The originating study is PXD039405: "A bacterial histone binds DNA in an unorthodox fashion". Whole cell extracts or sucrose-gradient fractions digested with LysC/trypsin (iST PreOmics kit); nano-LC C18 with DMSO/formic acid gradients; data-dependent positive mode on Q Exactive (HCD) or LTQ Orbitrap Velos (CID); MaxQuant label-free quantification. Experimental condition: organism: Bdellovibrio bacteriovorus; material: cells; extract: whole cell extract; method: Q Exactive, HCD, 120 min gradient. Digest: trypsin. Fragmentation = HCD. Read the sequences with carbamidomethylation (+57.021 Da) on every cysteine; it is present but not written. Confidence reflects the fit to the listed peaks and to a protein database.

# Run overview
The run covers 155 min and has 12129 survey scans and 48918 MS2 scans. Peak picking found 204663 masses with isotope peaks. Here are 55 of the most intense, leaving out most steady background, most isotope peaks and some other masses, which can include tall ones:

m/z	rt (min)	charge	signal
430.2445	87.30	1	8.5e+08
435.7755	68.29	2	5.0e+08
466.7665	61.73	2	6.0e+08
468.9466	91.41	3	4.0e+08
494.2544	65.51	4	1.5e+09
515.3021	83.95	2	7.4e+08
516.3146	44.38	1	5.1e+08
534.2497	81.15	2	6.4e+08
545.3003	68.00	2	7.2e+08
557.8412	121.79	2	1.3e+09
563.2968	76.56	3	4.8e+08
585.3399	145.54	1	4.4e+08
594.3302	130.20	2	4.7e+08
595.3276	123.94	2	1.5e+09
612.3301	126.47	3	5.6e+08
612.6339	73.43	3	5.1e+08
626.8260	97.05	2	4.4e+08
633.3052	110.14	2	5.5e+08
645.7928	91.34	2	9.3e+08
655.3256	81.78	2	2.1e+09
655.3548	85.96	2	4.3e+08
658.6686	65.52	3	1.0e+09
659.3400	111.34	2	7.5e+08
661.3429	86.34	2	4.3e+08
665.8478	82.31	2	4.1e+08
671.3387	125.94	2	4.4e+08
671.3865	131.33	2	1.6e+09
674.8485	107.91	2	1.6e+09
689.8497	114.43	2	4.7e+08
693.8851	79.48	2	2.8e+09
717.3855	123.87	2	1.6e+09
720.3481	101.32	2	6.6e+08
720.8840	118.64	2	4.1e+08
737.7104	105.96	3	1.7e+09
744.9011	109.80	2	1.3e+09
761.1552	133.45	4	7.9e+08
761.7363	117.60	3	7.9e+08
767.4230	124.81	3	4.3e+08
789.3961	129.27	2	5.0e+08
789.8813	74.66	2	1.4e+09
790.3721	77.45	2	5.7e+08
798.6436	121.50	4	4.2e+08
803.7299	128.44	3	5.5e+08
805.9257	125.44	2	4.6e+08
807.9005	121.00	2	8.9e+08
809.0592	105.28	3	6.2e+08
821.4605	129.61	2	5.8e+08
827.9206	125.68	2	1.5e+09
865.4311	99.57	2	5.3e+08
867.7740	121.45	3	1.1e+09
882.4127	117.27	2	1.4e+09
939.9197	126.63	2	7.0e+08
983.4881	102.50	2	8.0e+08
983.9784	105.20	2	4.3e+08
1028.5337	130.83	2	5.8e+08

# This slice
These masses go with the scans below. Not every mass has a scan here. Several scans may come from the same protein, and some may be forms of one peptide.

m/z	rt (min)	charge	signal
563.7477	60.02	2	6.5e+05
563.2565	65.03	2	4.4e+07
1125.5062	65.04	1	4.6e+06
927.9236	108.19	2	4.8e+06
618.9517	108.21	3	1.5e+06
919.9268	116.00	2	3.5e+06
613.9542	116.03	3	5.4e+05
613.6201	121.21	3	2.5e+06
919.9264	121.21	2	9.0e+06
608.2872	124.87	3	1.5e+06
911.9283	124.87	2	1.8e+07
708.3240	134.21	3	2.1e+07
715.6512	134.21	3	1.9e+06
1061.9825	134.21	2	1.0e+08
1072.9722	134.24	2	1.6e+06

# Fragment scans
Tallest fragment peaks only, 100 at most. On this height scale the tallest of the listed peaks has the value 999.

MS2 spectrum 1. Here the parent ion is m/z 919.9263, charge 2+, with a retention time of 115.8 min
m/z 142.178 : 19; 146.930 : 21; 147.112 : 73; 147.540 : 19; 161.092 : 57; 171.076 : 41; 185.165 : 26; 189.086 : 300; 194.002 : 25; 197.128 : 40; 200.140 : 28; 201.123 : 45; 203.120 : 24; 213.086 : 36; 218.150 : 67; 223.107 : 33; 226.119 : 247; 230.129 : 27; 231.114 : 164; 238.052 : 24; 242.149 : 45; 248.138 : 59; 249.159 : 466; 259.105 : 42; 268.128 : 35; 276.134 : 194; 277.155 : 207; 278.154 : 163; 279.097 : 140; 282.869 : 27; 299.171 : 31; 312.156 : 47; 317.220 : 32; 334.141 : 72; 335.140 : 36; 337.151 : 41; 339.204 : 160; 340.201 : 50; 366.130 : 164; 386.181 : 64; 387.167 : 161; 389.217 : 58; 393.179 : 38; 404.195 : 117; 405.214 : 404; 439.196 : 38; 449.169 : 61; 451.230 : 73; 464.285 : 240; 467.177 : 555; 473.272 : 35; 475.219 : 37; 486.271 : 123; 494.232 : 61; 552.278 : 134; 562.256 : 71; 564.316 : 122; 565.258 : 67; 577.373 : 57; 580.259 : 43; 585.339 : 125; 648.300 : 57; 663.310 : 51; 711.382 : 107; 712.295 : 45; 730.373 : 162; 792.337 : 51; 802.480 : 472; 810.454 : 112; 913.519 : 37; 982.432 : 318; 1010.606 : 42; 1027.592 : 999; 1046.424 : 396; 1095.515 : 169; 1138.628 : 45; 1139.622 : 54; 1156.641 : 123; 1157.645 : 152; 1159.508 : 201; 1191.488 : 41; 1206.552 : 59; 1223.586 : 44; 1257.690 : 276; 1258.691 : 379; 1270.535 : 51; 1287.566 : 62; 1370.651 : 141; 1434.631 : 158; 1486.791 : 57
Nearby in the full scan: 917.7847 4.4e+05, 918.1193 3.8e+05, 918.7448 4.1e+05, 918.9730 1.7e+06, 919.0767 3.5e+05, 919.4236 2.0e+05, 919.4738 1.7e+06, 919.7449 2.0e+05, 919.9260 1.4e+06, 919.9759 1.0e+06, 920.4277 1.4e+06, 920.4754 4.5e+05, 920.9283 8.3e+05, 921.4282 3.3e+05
Marked peaks: y1 +K at 147.112 | y2 +M at 278.154 | y3 +D at 393.179 | y4 +T at 494.232 | y5 +A at 565.258 | y6 +M(ox) at 712.295 | y9 +GNY at 1046.424 | y10 +I at 1159.508 | y10^2 at 580.259 | y11 +Q at 1287.566 | y12 +F at 1434.631 | b2 +YI at 277.155 | b3 +Q at 405.214 | b4 +F at 552.278 | y6-CH4SO at 648.300 | y9-CH4SO at 982.432 | y10-CH4SO at 1095.515 | y11-NH3 at 1270.535 | b5-NH3 at 663.310 | a2 at 249.159 | internal QIG at 299.171 | internal IQF at 389.217 | internal QFQ at 404.195
Rank 1: YIQFQIGNYM(ox)ATDMK - 0.99
From: Tail-specific protease (prc, Q6MP94)
Likely co-fragmented peptide: TSYDITEPQPQLFVAK [z=2] - b2 at 189.086 | y2 at 218.150 | y3 at 317.220 | y4 at 464.285 | b4 at 467.177 | y5 at 577.373 | y7 at 802.480 | y9 at 1027.592

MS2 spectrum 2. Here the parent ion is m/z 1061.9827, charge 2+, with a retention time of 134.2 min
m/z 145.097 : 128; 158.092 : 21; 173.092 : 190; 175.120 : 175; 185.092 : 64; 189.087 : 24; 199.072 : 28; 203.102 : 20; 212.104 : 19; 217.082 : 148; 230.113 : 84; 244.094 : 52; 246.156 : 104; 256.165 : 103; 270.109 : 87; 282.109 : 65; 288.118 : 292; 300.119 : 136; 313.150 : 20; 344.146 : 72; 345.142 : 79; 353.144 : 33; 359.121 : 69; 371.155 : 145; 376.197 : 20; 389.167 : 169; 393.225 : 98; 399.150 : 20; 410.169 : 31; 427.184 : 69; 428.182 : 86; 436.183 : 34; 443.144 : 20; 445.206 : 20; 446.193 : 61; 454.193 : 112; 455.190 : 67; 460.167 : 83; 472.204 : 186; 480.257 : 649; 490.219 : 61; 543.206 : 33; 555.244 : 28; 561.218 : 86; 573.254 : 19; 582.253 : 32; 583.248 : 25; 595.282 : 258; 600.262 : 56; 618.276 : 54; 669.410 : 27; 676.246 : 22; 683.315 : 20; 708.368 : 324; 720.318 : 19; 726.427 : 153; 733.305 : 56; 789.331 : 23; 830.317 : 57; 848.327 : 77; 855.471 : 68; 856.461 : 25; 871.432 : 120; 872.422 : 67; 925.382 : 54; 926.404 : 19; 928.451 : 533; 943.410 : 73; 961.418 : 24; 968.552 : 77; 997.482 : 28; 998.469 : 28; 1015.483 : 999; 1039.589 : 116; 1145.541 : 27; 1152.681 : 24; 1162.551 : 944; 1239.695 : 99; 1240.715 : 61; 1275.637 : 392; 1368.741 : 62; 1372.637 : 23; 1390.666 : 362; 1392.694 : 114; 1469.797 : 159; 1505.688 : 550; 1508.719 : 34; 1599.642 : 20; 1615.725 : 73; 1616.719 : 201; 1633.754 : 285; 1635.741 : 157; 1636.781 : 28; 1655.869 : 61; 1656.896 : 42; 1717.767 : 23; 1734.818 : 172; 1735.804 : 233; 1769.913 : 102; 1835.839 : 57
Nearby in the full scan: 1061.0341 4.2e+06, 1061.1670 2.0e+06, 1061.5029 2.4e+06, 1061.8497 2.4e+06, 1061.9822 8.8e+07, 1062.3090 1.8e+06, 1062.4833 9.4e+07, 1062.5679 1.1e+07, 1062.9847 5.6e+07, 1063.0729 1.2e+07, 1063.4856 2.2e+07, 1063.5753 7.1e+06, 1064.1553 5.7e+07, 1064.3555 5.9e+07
Marked peaks: y1 +R at 175.120 | y2 +A at 246.156 | y3 +F at 393.225 | y4 +S at 480.257 | y5 +D at 595.282 | y6 +L at 708.368 | y7 +Y at 871.432 | y8 +G at 928.451 | y9 +S at 1015.483 | y10 +F at 1162.551 | y11 +L at 1275.637 | y12 +D at 1390.666 | y13 +D at 1505.688 | y14 +Q at 1633.754 | y15 +T at 1734.818 | y16 +T at 1835.839 | b2 +TA at 173.092 | b3 +D at 288.118 | b4 +T at 389.167 | b5 +T at 490.219 | b6 +Q at 618.276 | b7 +D at 733.305 | b8 +D at 848.327 | b9 +L at 961.418 | y1-NH3 at 158.092 | y3-NH3 at 376.197 | y9-H2O at 997.482 | y9-NH3 at 998.469 | y10-NH3 at 1145.541 | y12-H2O at 1372.637 | y14-H2O at 1615.725 | y14-NH3 at 1616.719 | y15-NH3 at 1717.767 | b3-H2O at 270.109 | b4-H2O at 371.155 | b5-H2O at 472.204 | b6-H2O at 600.262 | b8-H2O at 830.317 | b9-H2O at 943.410 | a2 at 145.097 | internal TT-H2O at 185.092 | internal DT-CO at 189.087 | internal DT-H2O at 199.072 | internal TT at 203.102 | internal TQ-H2O at 212.104 | internal DT at 217.082 | internal TQ at 230.113 | internal QD at 244.094 | internal DDL at 344.146 | internal TQD at 345.142 | internal QDD at 359.121 | internal FSGY at 455.190 | internal TQDD at 460.167
Rank 1: TADTTQDDLFSGYLDSFAR - 0.99
From: Tail-specific protease (prc, Q6MP94)

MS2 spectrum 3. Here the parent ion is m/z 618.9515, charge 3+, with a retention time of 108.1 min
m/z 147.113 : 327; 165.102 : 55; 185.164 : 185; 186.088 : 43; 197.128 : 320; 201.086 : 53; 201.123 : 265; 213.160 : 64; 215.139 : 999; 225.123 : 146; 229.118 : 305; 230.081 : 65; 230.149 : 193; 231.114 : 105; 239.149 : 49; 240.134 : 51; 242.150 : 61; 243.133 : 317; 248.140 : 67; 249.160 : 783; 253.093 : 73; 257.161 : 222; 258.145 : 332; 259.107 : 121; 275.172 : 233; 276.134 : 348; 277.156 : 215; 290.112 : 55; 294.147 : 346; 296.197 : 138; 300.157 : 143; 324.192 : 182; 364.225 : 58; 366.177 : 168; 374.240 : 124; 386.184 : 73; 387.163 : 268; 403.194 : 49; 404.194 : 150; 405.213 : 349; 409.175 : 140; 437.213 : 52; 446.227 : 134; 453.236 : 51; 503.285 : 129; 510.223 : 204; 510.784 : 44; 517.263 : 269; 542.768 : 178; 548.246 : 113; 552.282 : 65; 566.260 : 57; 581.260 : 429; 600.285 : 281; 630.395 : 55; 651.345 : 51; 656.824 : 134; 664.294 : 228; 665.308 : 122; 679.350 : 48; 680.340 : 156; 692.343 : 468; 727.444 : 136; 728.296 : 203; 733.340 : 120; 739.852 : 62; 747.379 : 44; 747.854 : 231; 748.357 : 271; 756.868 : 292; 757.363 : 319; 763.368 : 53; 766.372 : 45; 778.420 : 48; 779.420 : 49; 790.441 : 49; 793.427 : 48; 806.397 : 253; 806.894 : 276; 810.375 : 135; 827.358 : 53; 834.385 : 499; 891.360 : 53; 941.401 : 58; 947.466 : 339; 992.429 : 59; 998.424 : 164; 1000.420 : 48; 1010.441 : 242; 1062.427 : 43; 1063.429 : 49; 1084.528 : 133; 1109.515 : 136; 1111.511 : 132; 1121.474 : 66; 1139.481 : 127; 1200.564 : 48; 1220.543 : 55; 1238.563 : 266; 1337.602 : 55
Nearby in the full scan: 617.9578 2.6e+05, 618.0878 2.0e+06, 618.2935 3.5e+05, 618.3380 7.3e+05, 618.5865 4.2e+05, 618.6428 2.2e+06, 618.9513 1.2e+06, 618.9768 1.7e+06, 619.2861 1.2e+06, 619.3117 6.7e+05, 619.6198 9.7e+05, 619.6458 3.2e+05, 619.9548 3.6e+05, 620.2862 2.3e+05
Against scan 1, the neutral mass is about 15.99 Da heavier. Recurring here: scan 1's b2, b3, b4 and y1. Moved by the same mass: that scan's y2 to 294.147, y3 to 409.175, y4 to 510.223, y5 to 581.260, y6 to 728.296.
Marked peaks: y1 +K at 147.113 | y2 +M(ox) at 294.147 | y3 +D at 409.175 | y4 +T at 510.223 | y5 +A at 581.260 | y6 +M(ox) at 728.296 | y7 +Y at 891.360 | y9 +GN at 1062.427 | b2 +YI at 277.156 | b3 +Q at 405.213 | b4 +F at 552.282 | b5 +Q at 680.340 | b6 +I at 793.427 | y2-CH4SO at 230.149 | y4-CH4SO at 446.227 | y5-CH4SO at 517.263 | y6-CH4SO at 664.294 | y7-CH4SO at 827.358 | y8-CH4SO at 941.401 | y9-CH4SO at 998.424 | y10-CH4SO at 1111.511 | b8-NH3 at 947.466 | a2 at 249.160 | internal QFQ at 404.194 | y9 isotope at 1063.429
Rank 1: YIQFQIGNYM(ox)ATDM(ox)K - 0.99
From: Tail-specific protease (prc, Q6MP94)
Likely co-fragmented peptide: ELVEALDHLTDDEVQK [z=3] - b2 at 243.133 | y2 at 275.172 | y3 at 374.240 | y4 at 503.285 | y6 at 733.340 | y7 at 834.385 | y9 at 1084.528

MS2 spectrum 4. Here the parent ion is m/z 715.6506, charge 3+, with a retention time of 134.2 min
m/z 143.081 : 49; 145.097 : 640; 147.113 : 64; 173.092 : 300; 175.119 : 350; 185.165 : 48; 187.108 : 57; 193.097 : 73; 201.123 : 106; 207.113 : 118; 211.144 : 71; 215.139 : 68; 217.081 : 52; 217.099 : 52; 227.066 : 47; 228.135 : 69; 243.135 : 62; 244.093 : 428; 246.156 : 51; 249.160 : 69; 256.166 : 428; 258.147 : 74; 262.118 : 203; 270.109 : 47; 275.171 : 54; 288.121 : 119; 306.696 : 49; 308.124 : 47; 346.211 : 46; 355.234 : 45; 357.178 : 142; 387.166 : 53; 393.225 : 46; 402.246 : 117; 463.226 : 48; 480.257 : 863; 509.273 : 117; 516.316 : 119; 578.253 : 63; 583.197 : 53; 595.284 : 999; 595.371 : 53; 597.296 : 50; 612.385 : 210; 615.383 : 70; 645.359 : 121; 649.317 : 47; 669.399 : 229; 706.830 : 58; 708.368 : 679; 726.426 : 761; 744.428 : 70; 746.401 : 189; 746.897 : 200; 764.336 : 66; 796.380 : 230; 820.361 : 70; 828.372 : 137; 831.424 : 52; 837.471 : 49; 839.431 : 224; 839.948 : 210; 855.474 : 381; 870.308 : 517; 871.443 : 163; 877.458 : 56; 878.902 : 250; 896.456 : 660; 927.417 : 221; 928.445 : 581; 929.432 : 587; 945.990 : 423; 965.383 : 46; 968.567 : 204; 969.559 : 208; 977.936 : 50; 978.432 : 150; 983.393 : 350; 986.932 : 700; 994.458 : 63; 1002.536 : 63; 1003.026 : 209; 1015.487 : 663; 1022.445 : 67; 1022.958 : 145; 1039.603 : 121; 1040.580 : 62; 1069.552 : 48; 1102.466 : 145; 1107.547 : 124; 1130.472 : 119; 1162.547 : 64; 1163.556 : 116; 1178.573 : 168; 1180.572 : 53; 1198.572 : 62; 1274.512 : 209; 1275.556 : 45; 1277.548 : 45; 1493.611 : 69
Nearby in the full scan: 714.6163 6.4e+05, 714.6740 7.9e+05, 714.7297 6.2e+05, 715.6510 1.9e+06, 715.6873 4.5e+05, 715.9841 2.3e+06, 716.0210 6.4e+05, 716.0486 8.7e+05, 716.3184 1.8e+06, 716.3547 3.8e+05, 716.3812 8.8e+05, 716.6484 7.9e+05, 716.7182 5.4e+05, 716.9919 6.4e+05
Relative to scan 2, this peptide measures about 21.98 Da heavier. The peaks in common include scan 2's y3, y4, y5, y6, y7, y8, y9 and y10. Moved by the same mass: that scan's b8 to 870.308, b9 to 983.393.
Marked peaks: y1 +R at 175.119 | y2 +A at 246.156 | y3 +F at 393.225 | y4 +S at 480.257 | y5 +D at 595.284 | y6 +L at 708.368 | y7 +Y at 871.443 | y8 +G at 928.445 | y9 +S at 1015.487 | y10 +F at 1162.547 | y12^2 +D(na)L at 706.830 | y13^2 +D at 764.336 | y14^2 +Q at 828.372 | y15^2 +T at 878.902 | y16^2 +T at 929.432 | y17^2 +D at 986.932 | y18^2 +A at 1022.445 | b2 +TA at 173.092 | b3 +D at 288.121 | b8 at 870.308 | b9 +L at 983.393 | b10 +F at 1130.472 | b12 +SG at 1274.512 | y4-NH3 at 463.226 | y5-NH3 at 578.253 | y17-H2O^2 at 977.936 | y17-NH3^2 at 978.432 | b3-H2O at 270.109 | b9-H2O at 965.383 | a2 at 145.097 | a10 at 1102.466 | internal DT at 217.081 | internal QD at 244.093 | internal SGY at 308.124
Rank 1: TADTTQDDLFSGYLDSFAR with a sodium ion in place of a proton (+21.982 Da) (unlocalised) - 0.90
From: Tail-specific protease (prc, Q6MP94)

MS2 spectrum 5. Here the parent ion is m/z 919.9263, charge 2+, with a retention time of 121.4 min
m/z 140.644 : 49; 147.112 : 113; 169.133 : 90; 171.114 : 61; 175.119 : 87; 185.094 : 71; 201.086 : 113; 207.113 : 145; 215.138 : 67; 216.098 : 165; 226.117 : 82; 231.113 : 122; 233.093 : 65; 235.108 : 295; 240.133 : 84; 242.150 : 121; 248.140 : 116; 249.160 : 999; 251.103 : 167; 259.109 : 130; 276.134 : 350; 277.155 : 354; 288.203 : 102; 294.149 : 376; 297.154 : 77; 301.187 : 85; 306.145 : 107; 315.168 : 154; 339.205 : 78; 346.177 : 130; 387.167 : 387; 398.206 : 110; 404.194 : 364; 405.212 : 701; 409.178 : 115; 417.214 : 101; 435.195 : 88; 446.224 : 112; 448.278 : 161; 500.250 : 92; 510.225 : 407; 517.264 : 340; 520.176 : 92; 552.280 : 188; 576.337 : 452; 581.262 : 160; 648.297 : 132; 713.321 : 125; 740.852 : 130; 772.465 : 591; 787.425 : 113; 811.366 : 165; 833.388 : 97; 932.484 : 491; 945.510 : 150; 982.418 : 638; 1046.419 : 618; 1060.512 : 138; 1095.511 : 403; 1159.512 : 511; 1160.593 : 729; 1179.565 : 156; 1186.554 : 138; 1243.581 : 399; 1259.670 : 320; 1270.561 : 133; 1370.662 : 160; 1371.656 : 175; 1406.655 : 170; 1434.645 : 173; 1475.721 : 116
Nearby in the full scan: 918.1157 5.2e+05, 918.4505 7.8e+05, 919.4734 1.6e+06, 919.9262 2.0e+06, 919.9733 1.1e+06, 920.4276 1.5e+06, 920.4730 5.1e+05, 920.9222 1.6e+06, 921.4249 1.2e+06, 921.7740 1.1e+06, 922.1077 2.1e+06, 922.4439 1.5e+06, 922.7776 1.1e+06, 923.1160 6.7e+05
The same precursor as scan 1, but 6 min later. A modification may sit on another residue here, which would move the fragments between the two sites. Recurring here: scan 1's b2, b3, b4, y1, y9, y10 and y12.
Marked peaks: y1 +K at 147.112 | y2 +M(ox) at 294.149 | y3 +D at 409.178 | y4 +T at 510.225 | y5 +A at 581.262 | y9 at 1046.419 | y10 +I at 1159.512 | y12 +FQ at 1434.645 | b2 +YI at 277.155 | b3 +Q at 405.212 | b4 +F at 552.280 | y4-CH4SO at 446.224 | y5-CH4SO at 517.264 | y7-CH4SO at 811.366 | y10-CH4SO at 1095.511 | y11-NH3 at 1270.561 | a2 at 249.160 | internal QFQ at 404.194
Rank 1: YIQFQIGNYMATDM(ox)K - 0.99
From: Tail-specific protease (prc, Q6MP94)
Likely co-fragmented peptide: YSLNTVDICPVGALTSK [z=2] - b2 at 251.103 | y4 at 448.278 | y6 at 576.337 | y9 at 932.484 | y11 at 1160.593 | y12 at 1259.670

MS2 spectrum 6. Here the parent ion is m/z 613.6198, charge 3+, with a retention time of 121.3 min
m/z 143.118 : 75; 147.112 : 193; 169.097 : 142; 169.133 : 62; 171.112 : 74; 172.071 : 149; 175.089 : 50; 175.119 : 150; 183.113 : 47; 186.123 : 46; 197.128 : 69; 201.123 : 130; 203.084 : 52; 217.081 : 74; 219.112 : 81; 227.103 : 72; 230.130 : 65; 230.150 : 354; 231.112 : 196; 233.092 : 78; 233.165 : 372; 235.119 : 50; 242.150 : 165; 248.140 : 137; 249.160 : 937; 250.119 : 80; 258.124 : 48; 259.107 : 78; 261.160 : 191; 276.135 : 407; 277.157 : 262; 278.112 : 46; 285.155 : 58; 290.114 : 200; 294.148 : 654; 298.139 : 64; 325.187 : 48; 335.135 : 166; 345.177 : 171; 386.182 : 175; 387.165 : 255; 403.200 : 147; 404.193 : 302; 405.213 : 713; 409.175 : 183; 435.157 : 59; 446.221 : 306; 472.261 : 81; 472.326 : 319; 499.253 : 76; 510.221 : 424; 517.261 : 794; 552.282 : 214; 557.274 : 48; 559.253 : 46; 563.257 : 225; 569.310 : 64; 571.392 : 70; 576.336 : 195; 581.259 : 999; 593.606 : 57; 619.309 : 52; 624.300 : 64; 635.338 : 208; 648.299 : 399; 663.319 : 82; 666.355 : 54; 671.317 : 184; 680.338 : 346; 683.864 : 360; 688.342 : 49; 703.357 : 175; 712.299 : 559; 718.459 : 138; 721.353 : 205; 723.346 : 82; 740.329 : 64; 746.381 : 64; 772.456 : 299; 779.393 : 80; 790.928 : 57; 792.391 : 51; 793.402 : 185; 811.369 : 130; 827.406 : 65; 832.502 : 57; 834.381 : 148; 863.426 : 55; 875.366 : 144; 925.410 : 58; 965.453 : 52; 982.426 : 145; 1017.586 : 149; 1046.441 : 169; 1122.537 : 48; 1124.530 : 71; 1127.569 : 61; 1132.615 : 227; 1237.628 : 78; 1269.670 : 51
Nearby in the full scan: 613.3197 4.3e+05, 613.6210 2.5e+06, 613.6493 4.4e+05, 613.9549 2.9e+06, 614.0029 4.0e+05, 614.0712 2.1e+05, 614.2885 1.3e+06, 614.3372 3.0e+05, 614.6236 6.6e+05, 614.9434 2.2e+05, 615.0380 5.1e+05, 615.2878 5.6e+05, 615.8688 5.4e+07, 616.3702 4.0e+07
Same neutral mass as scan 1, at another charge, but 5 min later. A modification may sit on another residue here, which would move the fragments between the two sites. Shared peaks include that scan's b2, b3, b4, y1, y6 and y9.
Marked peaks: y1 +K at 147.112 | y2 +M(ox) at 294.148 | y3 +D at 409.175 | y4 +T at 510.221 | y5 +A at 581.259 | y6 +M at 712.299 | y7 +Y at 875.366 | y9 +GN at 1046.441 | b2 +YI at 277.157 | b3 +Q at 405.213 | b4 +F at 552.282 | b5 +Q at 680.338 | b9 at 1127.569 | y2-CH4SO at 230.150 | y3-CH4SO at 345.177 | y4-CH4SO at 446.221 | y5-CH4SO at 517.261 | y5-H2O at 563.257 | y6-CH4SO at 648.299 | y7-CH4SO at 811.369 | y8-CH4SO at 925.410 | y9-CH4SO at 982.426 | b5-NH3 at 663.319 | a2 at 249.160 | internal IGN at 285.155 | internal GNY at 335.135 | internal QFQ at 404.193 | internal ATDM(ox) at 435.157
Rank 1: YIQFQIGNYMATDM(ox)K - 0.99
From: Tail-specific protease (prc, Q6MP94)
Likely co-fragmented peptide: FLVNPHDNANFVALLR [z=3] - y1 at 175.119 | b2 at 261.160 | y4 at 472.326 | y5 at 571.392 | y6 at 718.459 | y7 at 832.502 | y9 at 1017.586 | b10 at 1122.537 | y10 at 1132.615 | y11 at 1269.670

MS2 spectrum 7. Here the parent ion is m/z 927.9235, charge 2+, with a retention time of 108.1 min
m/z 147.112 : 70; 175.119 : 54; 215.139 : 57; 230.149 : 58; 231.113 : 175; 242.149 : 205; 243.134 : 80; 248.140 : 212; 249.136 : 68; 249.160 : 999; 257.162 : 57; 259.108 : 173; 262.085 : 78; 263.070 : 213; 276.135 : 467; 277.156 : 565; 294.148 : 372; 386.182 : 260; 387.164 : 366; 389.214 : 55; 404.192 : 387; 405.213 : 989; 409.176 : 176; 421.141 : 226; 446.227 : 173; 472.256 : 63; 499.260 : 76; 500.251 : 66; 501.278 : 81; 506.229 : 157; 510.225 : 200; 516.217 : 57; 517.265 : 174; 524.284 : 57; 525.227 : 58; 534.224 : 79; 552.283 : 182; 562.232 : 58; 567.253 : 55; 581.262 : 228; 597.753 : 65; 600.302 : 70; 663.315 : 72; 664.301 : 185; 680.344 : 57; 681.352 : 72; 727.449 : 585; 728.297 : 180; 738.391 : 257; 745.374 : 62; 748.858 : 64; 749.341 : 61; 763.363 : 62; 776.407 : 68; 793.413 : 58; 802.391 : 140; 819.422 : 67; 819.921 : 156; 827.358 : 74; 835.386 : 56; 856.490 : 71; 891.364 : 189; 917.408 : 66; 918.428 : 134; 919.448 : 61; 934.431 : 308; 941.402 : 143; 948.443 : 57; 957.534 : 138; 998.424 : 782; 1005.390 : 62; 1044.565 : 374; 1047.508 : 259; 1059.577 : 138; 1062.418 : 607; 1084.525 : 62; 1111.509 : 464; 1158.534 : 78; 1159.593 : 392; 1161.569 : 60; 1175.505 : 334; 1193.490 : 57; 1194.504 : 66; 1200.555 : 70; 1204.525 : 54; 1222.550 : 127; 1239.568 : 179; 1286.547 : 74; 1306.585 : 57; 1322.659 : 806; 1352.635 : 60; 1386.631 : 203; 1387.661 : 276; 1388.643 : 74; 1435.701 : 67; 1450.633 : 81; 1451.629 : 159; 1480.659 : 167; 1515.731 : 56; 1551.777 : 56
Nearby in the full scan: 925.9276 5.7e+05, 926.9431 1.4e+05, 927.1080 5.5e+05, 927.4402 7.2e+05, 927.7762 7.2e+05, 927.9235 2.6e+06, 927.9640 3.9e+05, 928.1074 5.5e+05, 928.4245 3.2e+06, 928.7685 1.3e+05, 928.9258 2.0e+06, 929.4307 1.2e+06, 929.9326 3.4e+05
Same neutral mass as scan 3, in a different charge state and at about the same time. Recurring here: scan 3's y1, y2, y3, y4, y5, y6, y7 and y9.
Marked peaks: y1 +K at 147.112 | y2 +M(ox) at 294.148 | y3 +D at 409.176 | y4 +T at 510.225 | y5 +A at 581.262 | y6 +M(ox) at 728.297 | y7 +Y at 891.364 | y8 +N at 1005.390 | y9 +G at 1062.418 | y10 +I at 1175.505 | y12 +FQ at 1450.633 | b2 +YI at 277.156 | b3 +Q at 405.213 | b4 +F at 552.283 | b5 +Q at 680.344 | b6 +I at 793.413 | y2-CH4SO at 230.149 | y4-CH4SO at 446.227 | y5-CH4SO at 517.265 | y6-CH4SO at 664.301 | y7-CH4SO at 827.358 | y8-CH4SO at 941.402 | y9-CH4SO at 998.424 | y10-CH4SO at 1111.509 | y11-CH4SO at 1239.568 | y11-NH3 at 1286.547 | y12-CH4SO at 1386.631 | b5-NH3 at 663.315 | b6-NH3 at 776.407 | a2 at 249.160 | a4 at 524.284 | internal QFQ at 404.192
Rank 1: YIQFQIGNYM(ox)ATDM(ox)K - 0.99
From: Tail-specific protease (prc, Q6MP94)

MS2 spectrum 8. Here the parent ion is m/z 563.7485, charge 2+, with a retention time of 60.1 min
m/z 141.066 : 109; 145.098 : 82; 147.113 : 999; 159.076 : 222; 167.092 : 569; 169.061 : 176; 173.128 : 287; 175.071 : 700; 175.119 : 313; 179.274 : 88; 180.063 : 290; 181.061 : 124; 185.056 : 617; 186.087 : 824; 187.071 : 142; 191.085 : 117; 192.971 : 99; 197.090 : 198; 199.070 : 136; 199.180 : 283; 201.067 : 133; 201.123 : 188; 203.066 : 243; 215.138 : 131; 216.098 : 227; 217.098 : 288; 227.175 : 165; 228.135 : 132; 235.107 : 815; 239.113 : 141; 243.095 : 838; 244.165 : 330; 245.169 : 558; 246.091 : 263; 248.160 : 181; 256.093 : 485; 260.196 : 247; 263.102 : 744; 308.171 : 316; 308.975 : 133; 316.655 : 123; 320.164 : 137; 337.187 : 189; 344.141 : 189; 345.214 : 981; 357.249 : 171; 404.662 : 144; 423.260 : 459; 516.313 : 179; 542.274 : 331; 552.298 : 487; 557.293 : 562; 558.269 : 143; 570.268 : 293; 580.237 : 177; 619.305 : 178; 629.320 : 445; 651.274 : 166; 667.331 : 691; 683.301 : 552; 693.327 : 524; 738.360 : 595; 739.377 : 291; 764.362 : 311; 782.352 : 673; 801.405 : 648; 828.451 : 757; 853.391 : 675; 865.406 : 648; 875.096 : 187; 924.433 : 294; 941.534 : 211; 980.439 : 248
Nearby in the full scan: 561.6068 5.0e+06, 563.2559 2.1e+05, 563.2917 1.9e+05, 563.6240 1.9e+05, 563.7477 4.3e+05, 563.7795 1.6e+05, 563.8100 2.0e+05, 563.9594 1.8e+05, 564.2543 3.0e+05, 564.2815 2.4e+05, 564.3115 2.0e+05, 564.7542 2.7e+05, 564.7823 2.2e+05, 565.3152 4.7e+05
Marked peaks: y1 +K at 147.113 | y2 +L at 260.196 | y3 +Y at 423.260 | y4 +E at 552.298 | y5 +N(deam) at 667.331 | y6 +A at 738.360 | y7 +D at 853.391 | y8 +A at 924.433 | b2 +DS at 203.066 | b2-H2O at 185.056 | b3-H2O at 256.093 | a2 at 175.071
Rank 1: DSADAN(deam)EYLK - 0.99
From: Tail-specific protease (prc, Q6MP94)

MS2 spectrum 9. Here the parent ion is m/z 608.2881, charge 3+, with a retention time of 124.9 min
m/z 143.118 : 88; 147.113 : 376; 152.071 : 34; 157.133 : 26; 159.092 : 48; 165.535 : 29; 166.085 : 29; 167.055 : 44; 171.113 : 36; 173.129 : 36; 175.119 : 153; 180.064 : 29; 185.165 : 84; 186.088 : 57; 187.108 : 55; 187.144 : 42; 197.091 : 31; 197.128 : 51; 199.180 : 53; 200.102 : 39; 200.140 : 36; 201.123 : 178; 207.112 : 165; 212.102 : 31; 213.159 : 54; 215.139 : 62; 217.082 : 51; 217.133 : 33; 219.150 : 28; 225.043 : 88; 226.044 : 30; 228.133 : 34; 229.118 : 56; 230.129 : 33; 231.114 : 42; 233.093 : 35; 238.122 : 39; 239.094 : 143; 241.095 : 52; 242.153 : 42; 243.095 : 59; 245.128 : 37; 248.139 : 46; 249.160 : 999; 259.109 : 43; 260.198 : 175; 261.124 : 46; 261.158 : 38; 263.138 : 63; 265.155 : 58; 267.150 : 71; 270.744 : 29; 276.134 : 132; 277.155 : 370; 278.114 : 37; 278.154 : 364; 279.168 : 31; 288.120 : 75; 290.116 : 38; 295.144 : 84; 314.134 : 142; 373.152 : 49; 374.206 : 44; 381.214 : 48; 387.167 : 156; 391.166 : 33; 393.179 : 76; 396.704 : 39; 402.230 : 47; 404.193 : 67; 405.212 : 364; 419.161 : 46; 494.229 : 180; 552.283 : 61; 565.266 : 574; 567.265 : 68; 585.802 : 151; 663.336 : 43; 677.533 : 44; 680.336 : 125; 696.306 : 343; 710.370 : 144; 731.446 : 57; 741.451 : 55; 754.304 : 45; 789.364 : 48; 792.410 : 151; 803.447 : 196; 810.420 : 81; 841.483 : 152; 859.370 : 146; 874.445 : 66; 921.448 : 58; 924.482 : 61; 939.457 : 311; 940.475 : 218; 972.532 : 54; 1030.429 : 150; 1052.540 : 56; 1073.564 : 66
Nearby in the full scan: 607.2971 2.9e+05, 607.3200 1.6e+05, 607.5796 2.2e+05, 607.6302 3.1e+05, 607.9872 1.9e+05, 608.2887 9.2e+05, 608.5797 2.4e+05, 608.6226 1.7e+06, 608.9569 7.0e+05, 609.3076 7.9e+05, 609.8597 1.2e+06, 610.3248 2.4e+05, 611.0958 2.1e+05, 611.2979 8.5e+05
Against scan 6, the neutral mass is about 16.00 Da lighter. Recurring here: scan 6's b2, b3, b4, b5 and y1. Moved by the same mass: scan 6's y2 to 278.154, y3 to 393.179, y4 to 494.229, y5 to 565.266, y6 to 696.306.
Marked peaks: y1 +K at 147.113 | y2 +M at 278.154 | y3 +D at 393.179 | y3^2 at 197.091 | y4 +T at 494.229 | y5 +A at 565.266 | y6 +M at 696.306 | y7 +Y at 859.370 | y9 +GN at 1030.429 | b2 +YI at 277.155 | b3 +Q at 405.212 | b4 +F at 552.283 | b5 +Q at 680.336 | y2-NH3 at 261.124 | a2 at 249.160 | internal IG-CO at 143.118 | internal IG at 171.113 | internal TD at 217.082 | internal QF-CO at 248.139 | internal QF at 276.134 | internal NY at 278.114 | internal ATD at 288.120 | internal QFQ at 404.193 | internal MATD at 419.161
Rank 1: YIQFQIGNYMATDMK - 0.99
From: Tail-specific protease (prc, Q6MP94)

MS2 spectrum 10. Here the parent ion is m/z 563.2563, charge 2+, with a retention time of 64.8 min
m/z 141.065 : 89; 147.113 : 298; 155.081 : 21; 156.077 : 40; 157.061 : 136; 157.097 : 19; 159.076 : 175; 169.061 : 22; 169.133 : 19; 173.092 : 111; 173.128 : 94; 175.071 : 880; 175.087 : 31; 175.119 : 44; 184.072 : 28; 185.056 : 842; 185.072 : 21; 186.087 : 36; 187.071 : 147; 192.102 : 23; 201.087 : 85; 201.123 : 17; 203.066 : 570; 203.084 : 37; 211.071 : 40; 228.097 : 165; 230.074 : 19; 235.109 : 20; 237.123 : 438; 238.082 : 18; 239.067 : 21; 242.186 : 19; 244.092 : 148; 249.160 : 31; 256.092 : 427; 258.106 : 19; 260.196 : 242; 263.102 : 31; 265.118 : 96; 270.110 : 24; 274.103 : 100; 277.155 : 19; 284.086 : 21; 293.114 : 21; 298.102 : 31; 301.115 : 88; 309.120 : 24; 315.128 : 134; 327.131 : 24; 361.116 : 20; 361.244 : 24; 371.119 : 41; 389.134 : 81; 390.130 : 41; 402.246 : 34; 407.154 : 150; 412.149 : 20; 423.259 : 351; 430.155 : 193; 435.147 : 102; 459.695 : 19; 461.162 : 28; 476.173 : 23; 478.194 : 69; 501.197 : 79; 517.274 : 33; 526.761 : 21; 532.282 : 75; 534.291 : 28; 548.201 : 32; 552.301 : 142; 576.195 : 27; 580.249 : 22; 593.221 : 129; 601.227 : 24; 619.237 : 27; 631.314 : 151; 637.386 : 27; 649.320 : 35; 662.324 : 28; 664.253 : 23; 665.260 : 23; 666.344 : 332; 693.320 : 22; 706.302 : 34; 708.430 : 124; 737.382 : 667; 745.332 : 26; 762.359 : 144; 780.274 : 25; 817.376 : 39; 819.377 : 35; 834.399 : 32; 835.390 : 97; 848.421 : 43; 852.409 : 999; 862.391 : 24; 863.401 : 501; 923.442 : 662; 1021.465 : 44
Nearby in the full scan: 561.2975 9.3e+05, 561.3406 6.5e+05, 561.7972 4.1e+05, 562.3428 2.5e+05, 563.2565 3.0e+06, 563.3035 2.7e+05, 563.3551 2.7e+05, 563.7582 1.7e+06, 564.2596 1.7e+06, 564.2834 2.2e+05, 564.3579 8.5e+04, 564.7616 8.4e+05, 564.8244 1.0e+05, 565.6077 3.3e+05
Against scan 8, the neutral mass is about 0.98 Da lighter. Shared peaks include that scan's b2, y1, y2, y3 and y4. Moved by the same mass: that scan's y5 to 666.344, y6 to 737.382, y7 to 852.409, y8 to 923.442.
Marked peaks: y1 +K at 147.113 | y2 +L at 260.196 | y3 +Y at 423.259 | y4 +E at 552.301 | y5 +N at 666.344 | y6 +A at 737.382 | y7 +D at 852.409 | y8 +A at 923.442 | b2 +DS at 203.066 | b3 +A at 274.103 | y2-H2O at 242.186 | y4-H2O at 534.291 | y5-NH3 at 649.320 | y7-H2O at 834.399 | b2-H2O at 185.056 | b3-H2O at 256.092 | b4-H2O at 371.119 | a2 at 175.071 | internal SA-H2O at 141.065 | internal SA at 159.076 | internal AN at 186.087 | internal AD at 187.071 | internal NE at 244.092 | internal YL-CO at 249.160 | internal ADA at 258.106 | internal EY-CO at 265.118 | internal YL at 277.155 | internal EY at 293.114 | internal DAN at 301.115 | internal ANE at 315.128 | internal NEY at 407.154 | internal DANE at 430.155 | internal ANEY at 478.194
Rank 1: DSADANEYLK - 0.99
From: Tail-specific protease (prc, Q6MP94)

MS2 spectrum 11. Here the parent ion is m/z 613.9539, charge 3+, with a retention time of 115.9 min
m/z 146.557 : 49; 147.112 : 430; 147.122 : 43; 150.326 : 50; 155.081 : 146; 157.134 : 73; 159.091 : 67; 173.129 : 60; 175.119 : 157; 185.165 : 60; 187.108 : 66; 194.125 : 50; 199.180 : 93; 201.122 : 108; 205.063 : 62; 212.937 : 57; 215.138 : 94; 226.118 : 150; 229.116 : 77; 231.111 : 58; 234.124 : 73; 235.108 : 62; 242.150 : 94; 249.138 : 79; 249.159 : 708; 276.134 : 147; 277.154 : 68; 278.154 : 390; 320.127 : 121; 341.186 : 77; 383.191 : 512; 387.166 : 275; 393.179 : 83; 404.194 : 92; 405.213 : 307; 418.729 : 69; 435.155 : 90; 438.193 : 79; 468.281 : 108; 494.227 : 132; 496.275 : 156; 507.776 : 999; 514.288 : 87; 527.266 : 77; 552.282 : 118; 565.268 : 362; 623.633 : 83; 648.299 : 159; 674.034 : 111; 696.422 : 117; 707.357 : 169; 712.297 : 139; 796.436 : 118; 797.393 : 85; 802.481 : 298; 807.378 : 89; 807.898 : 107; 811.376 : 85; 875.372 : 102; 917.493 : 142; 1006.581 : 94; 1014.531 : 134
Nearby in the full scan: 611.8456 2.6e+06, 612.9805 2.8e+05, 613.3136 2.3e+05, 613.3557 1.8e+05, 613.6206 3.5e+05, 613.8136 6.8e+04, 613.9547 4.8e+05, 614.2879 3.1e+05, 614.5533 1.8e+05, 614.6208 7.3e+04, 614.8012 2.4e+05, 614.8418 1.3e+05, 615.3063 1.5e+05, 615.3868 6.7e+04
Marked peaks: y1 +K at 147.112 | y2 +M at 278.154 | y3 +D at 393.179 | y4 +T at 494.227 | y5 +A at 565.268 | y6 +M(ox) at 712.297 | y7 +Y at 875.372 | y7^2 at 438.193 | b2 +YI at 277.154 | b3 +Q at 405.213 | b4 +F at 552.282 | y6-CH4SO at 648.299 | a2 at 249.159 | internal M(ox)AT at 320.127 | internal QFQ at 404.194 | internal M(ox)ATD at 435.155
Rank 1: YIQFQIGNYM(ox)ATDMK via the M+1 peak - 0.99
From: Tail-specific protease (prc, Q6MP94)

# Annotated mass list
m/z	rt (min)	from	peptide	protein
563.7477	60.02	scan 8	DSADAN(deam)EYLK	prc
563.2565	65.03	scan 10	DSADANEYLK	prc
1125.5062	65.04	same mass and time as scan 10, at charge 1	DSADANEYLK	prc
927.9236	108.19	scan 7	YIQFQIGNYM(ox)ATDM(ox)K	prc
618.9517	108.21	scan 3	YIQFQIGNYM(ox)ATDM(ox)K	prc
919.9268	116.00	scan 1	YIQFQIGNYM(ox)ATDMK	prc
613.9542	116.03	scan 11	YIQFQIGNYM(ox)ATDMK via the M+1 peak	prc
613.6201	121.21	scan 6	YIQFQIGNYMATDM(ox)K	prc
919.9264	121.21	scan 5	YIQFQIGNYMATDM(ox)K	prc
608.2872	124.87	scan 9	YIQFQIGNYMATDMK	prc
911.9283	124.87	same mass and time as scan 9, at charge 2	YIQFQIGNYMATDMK	prc
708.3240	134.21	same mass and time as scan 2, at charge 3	TADTTQDDLFSGYLDSFAR	prc
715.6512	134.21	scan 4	TADTTQDDLFSGYLDSFAR, carrying a sodium ion in place of a proton (+21.982 Da) at an undetermined site	prc
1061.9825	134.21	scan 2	TADTTQDDLFSGYLDSFAR	prc
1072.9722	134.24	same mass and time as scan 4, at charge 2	TADTTQDDLFSGYLDSFAR with a sodium ion in place of a proton (+21.982 Da) (unlocalised)	prc

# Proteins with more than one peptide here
- Scans 1, 2, 3, 4, 5, 6, 7, 8, 9, 10 and 11: 3 peptides of Tail-specific protease (prc, Q6MP94). These scans cover residues 149-158, 160-174 and 193-211 of its 673 residues.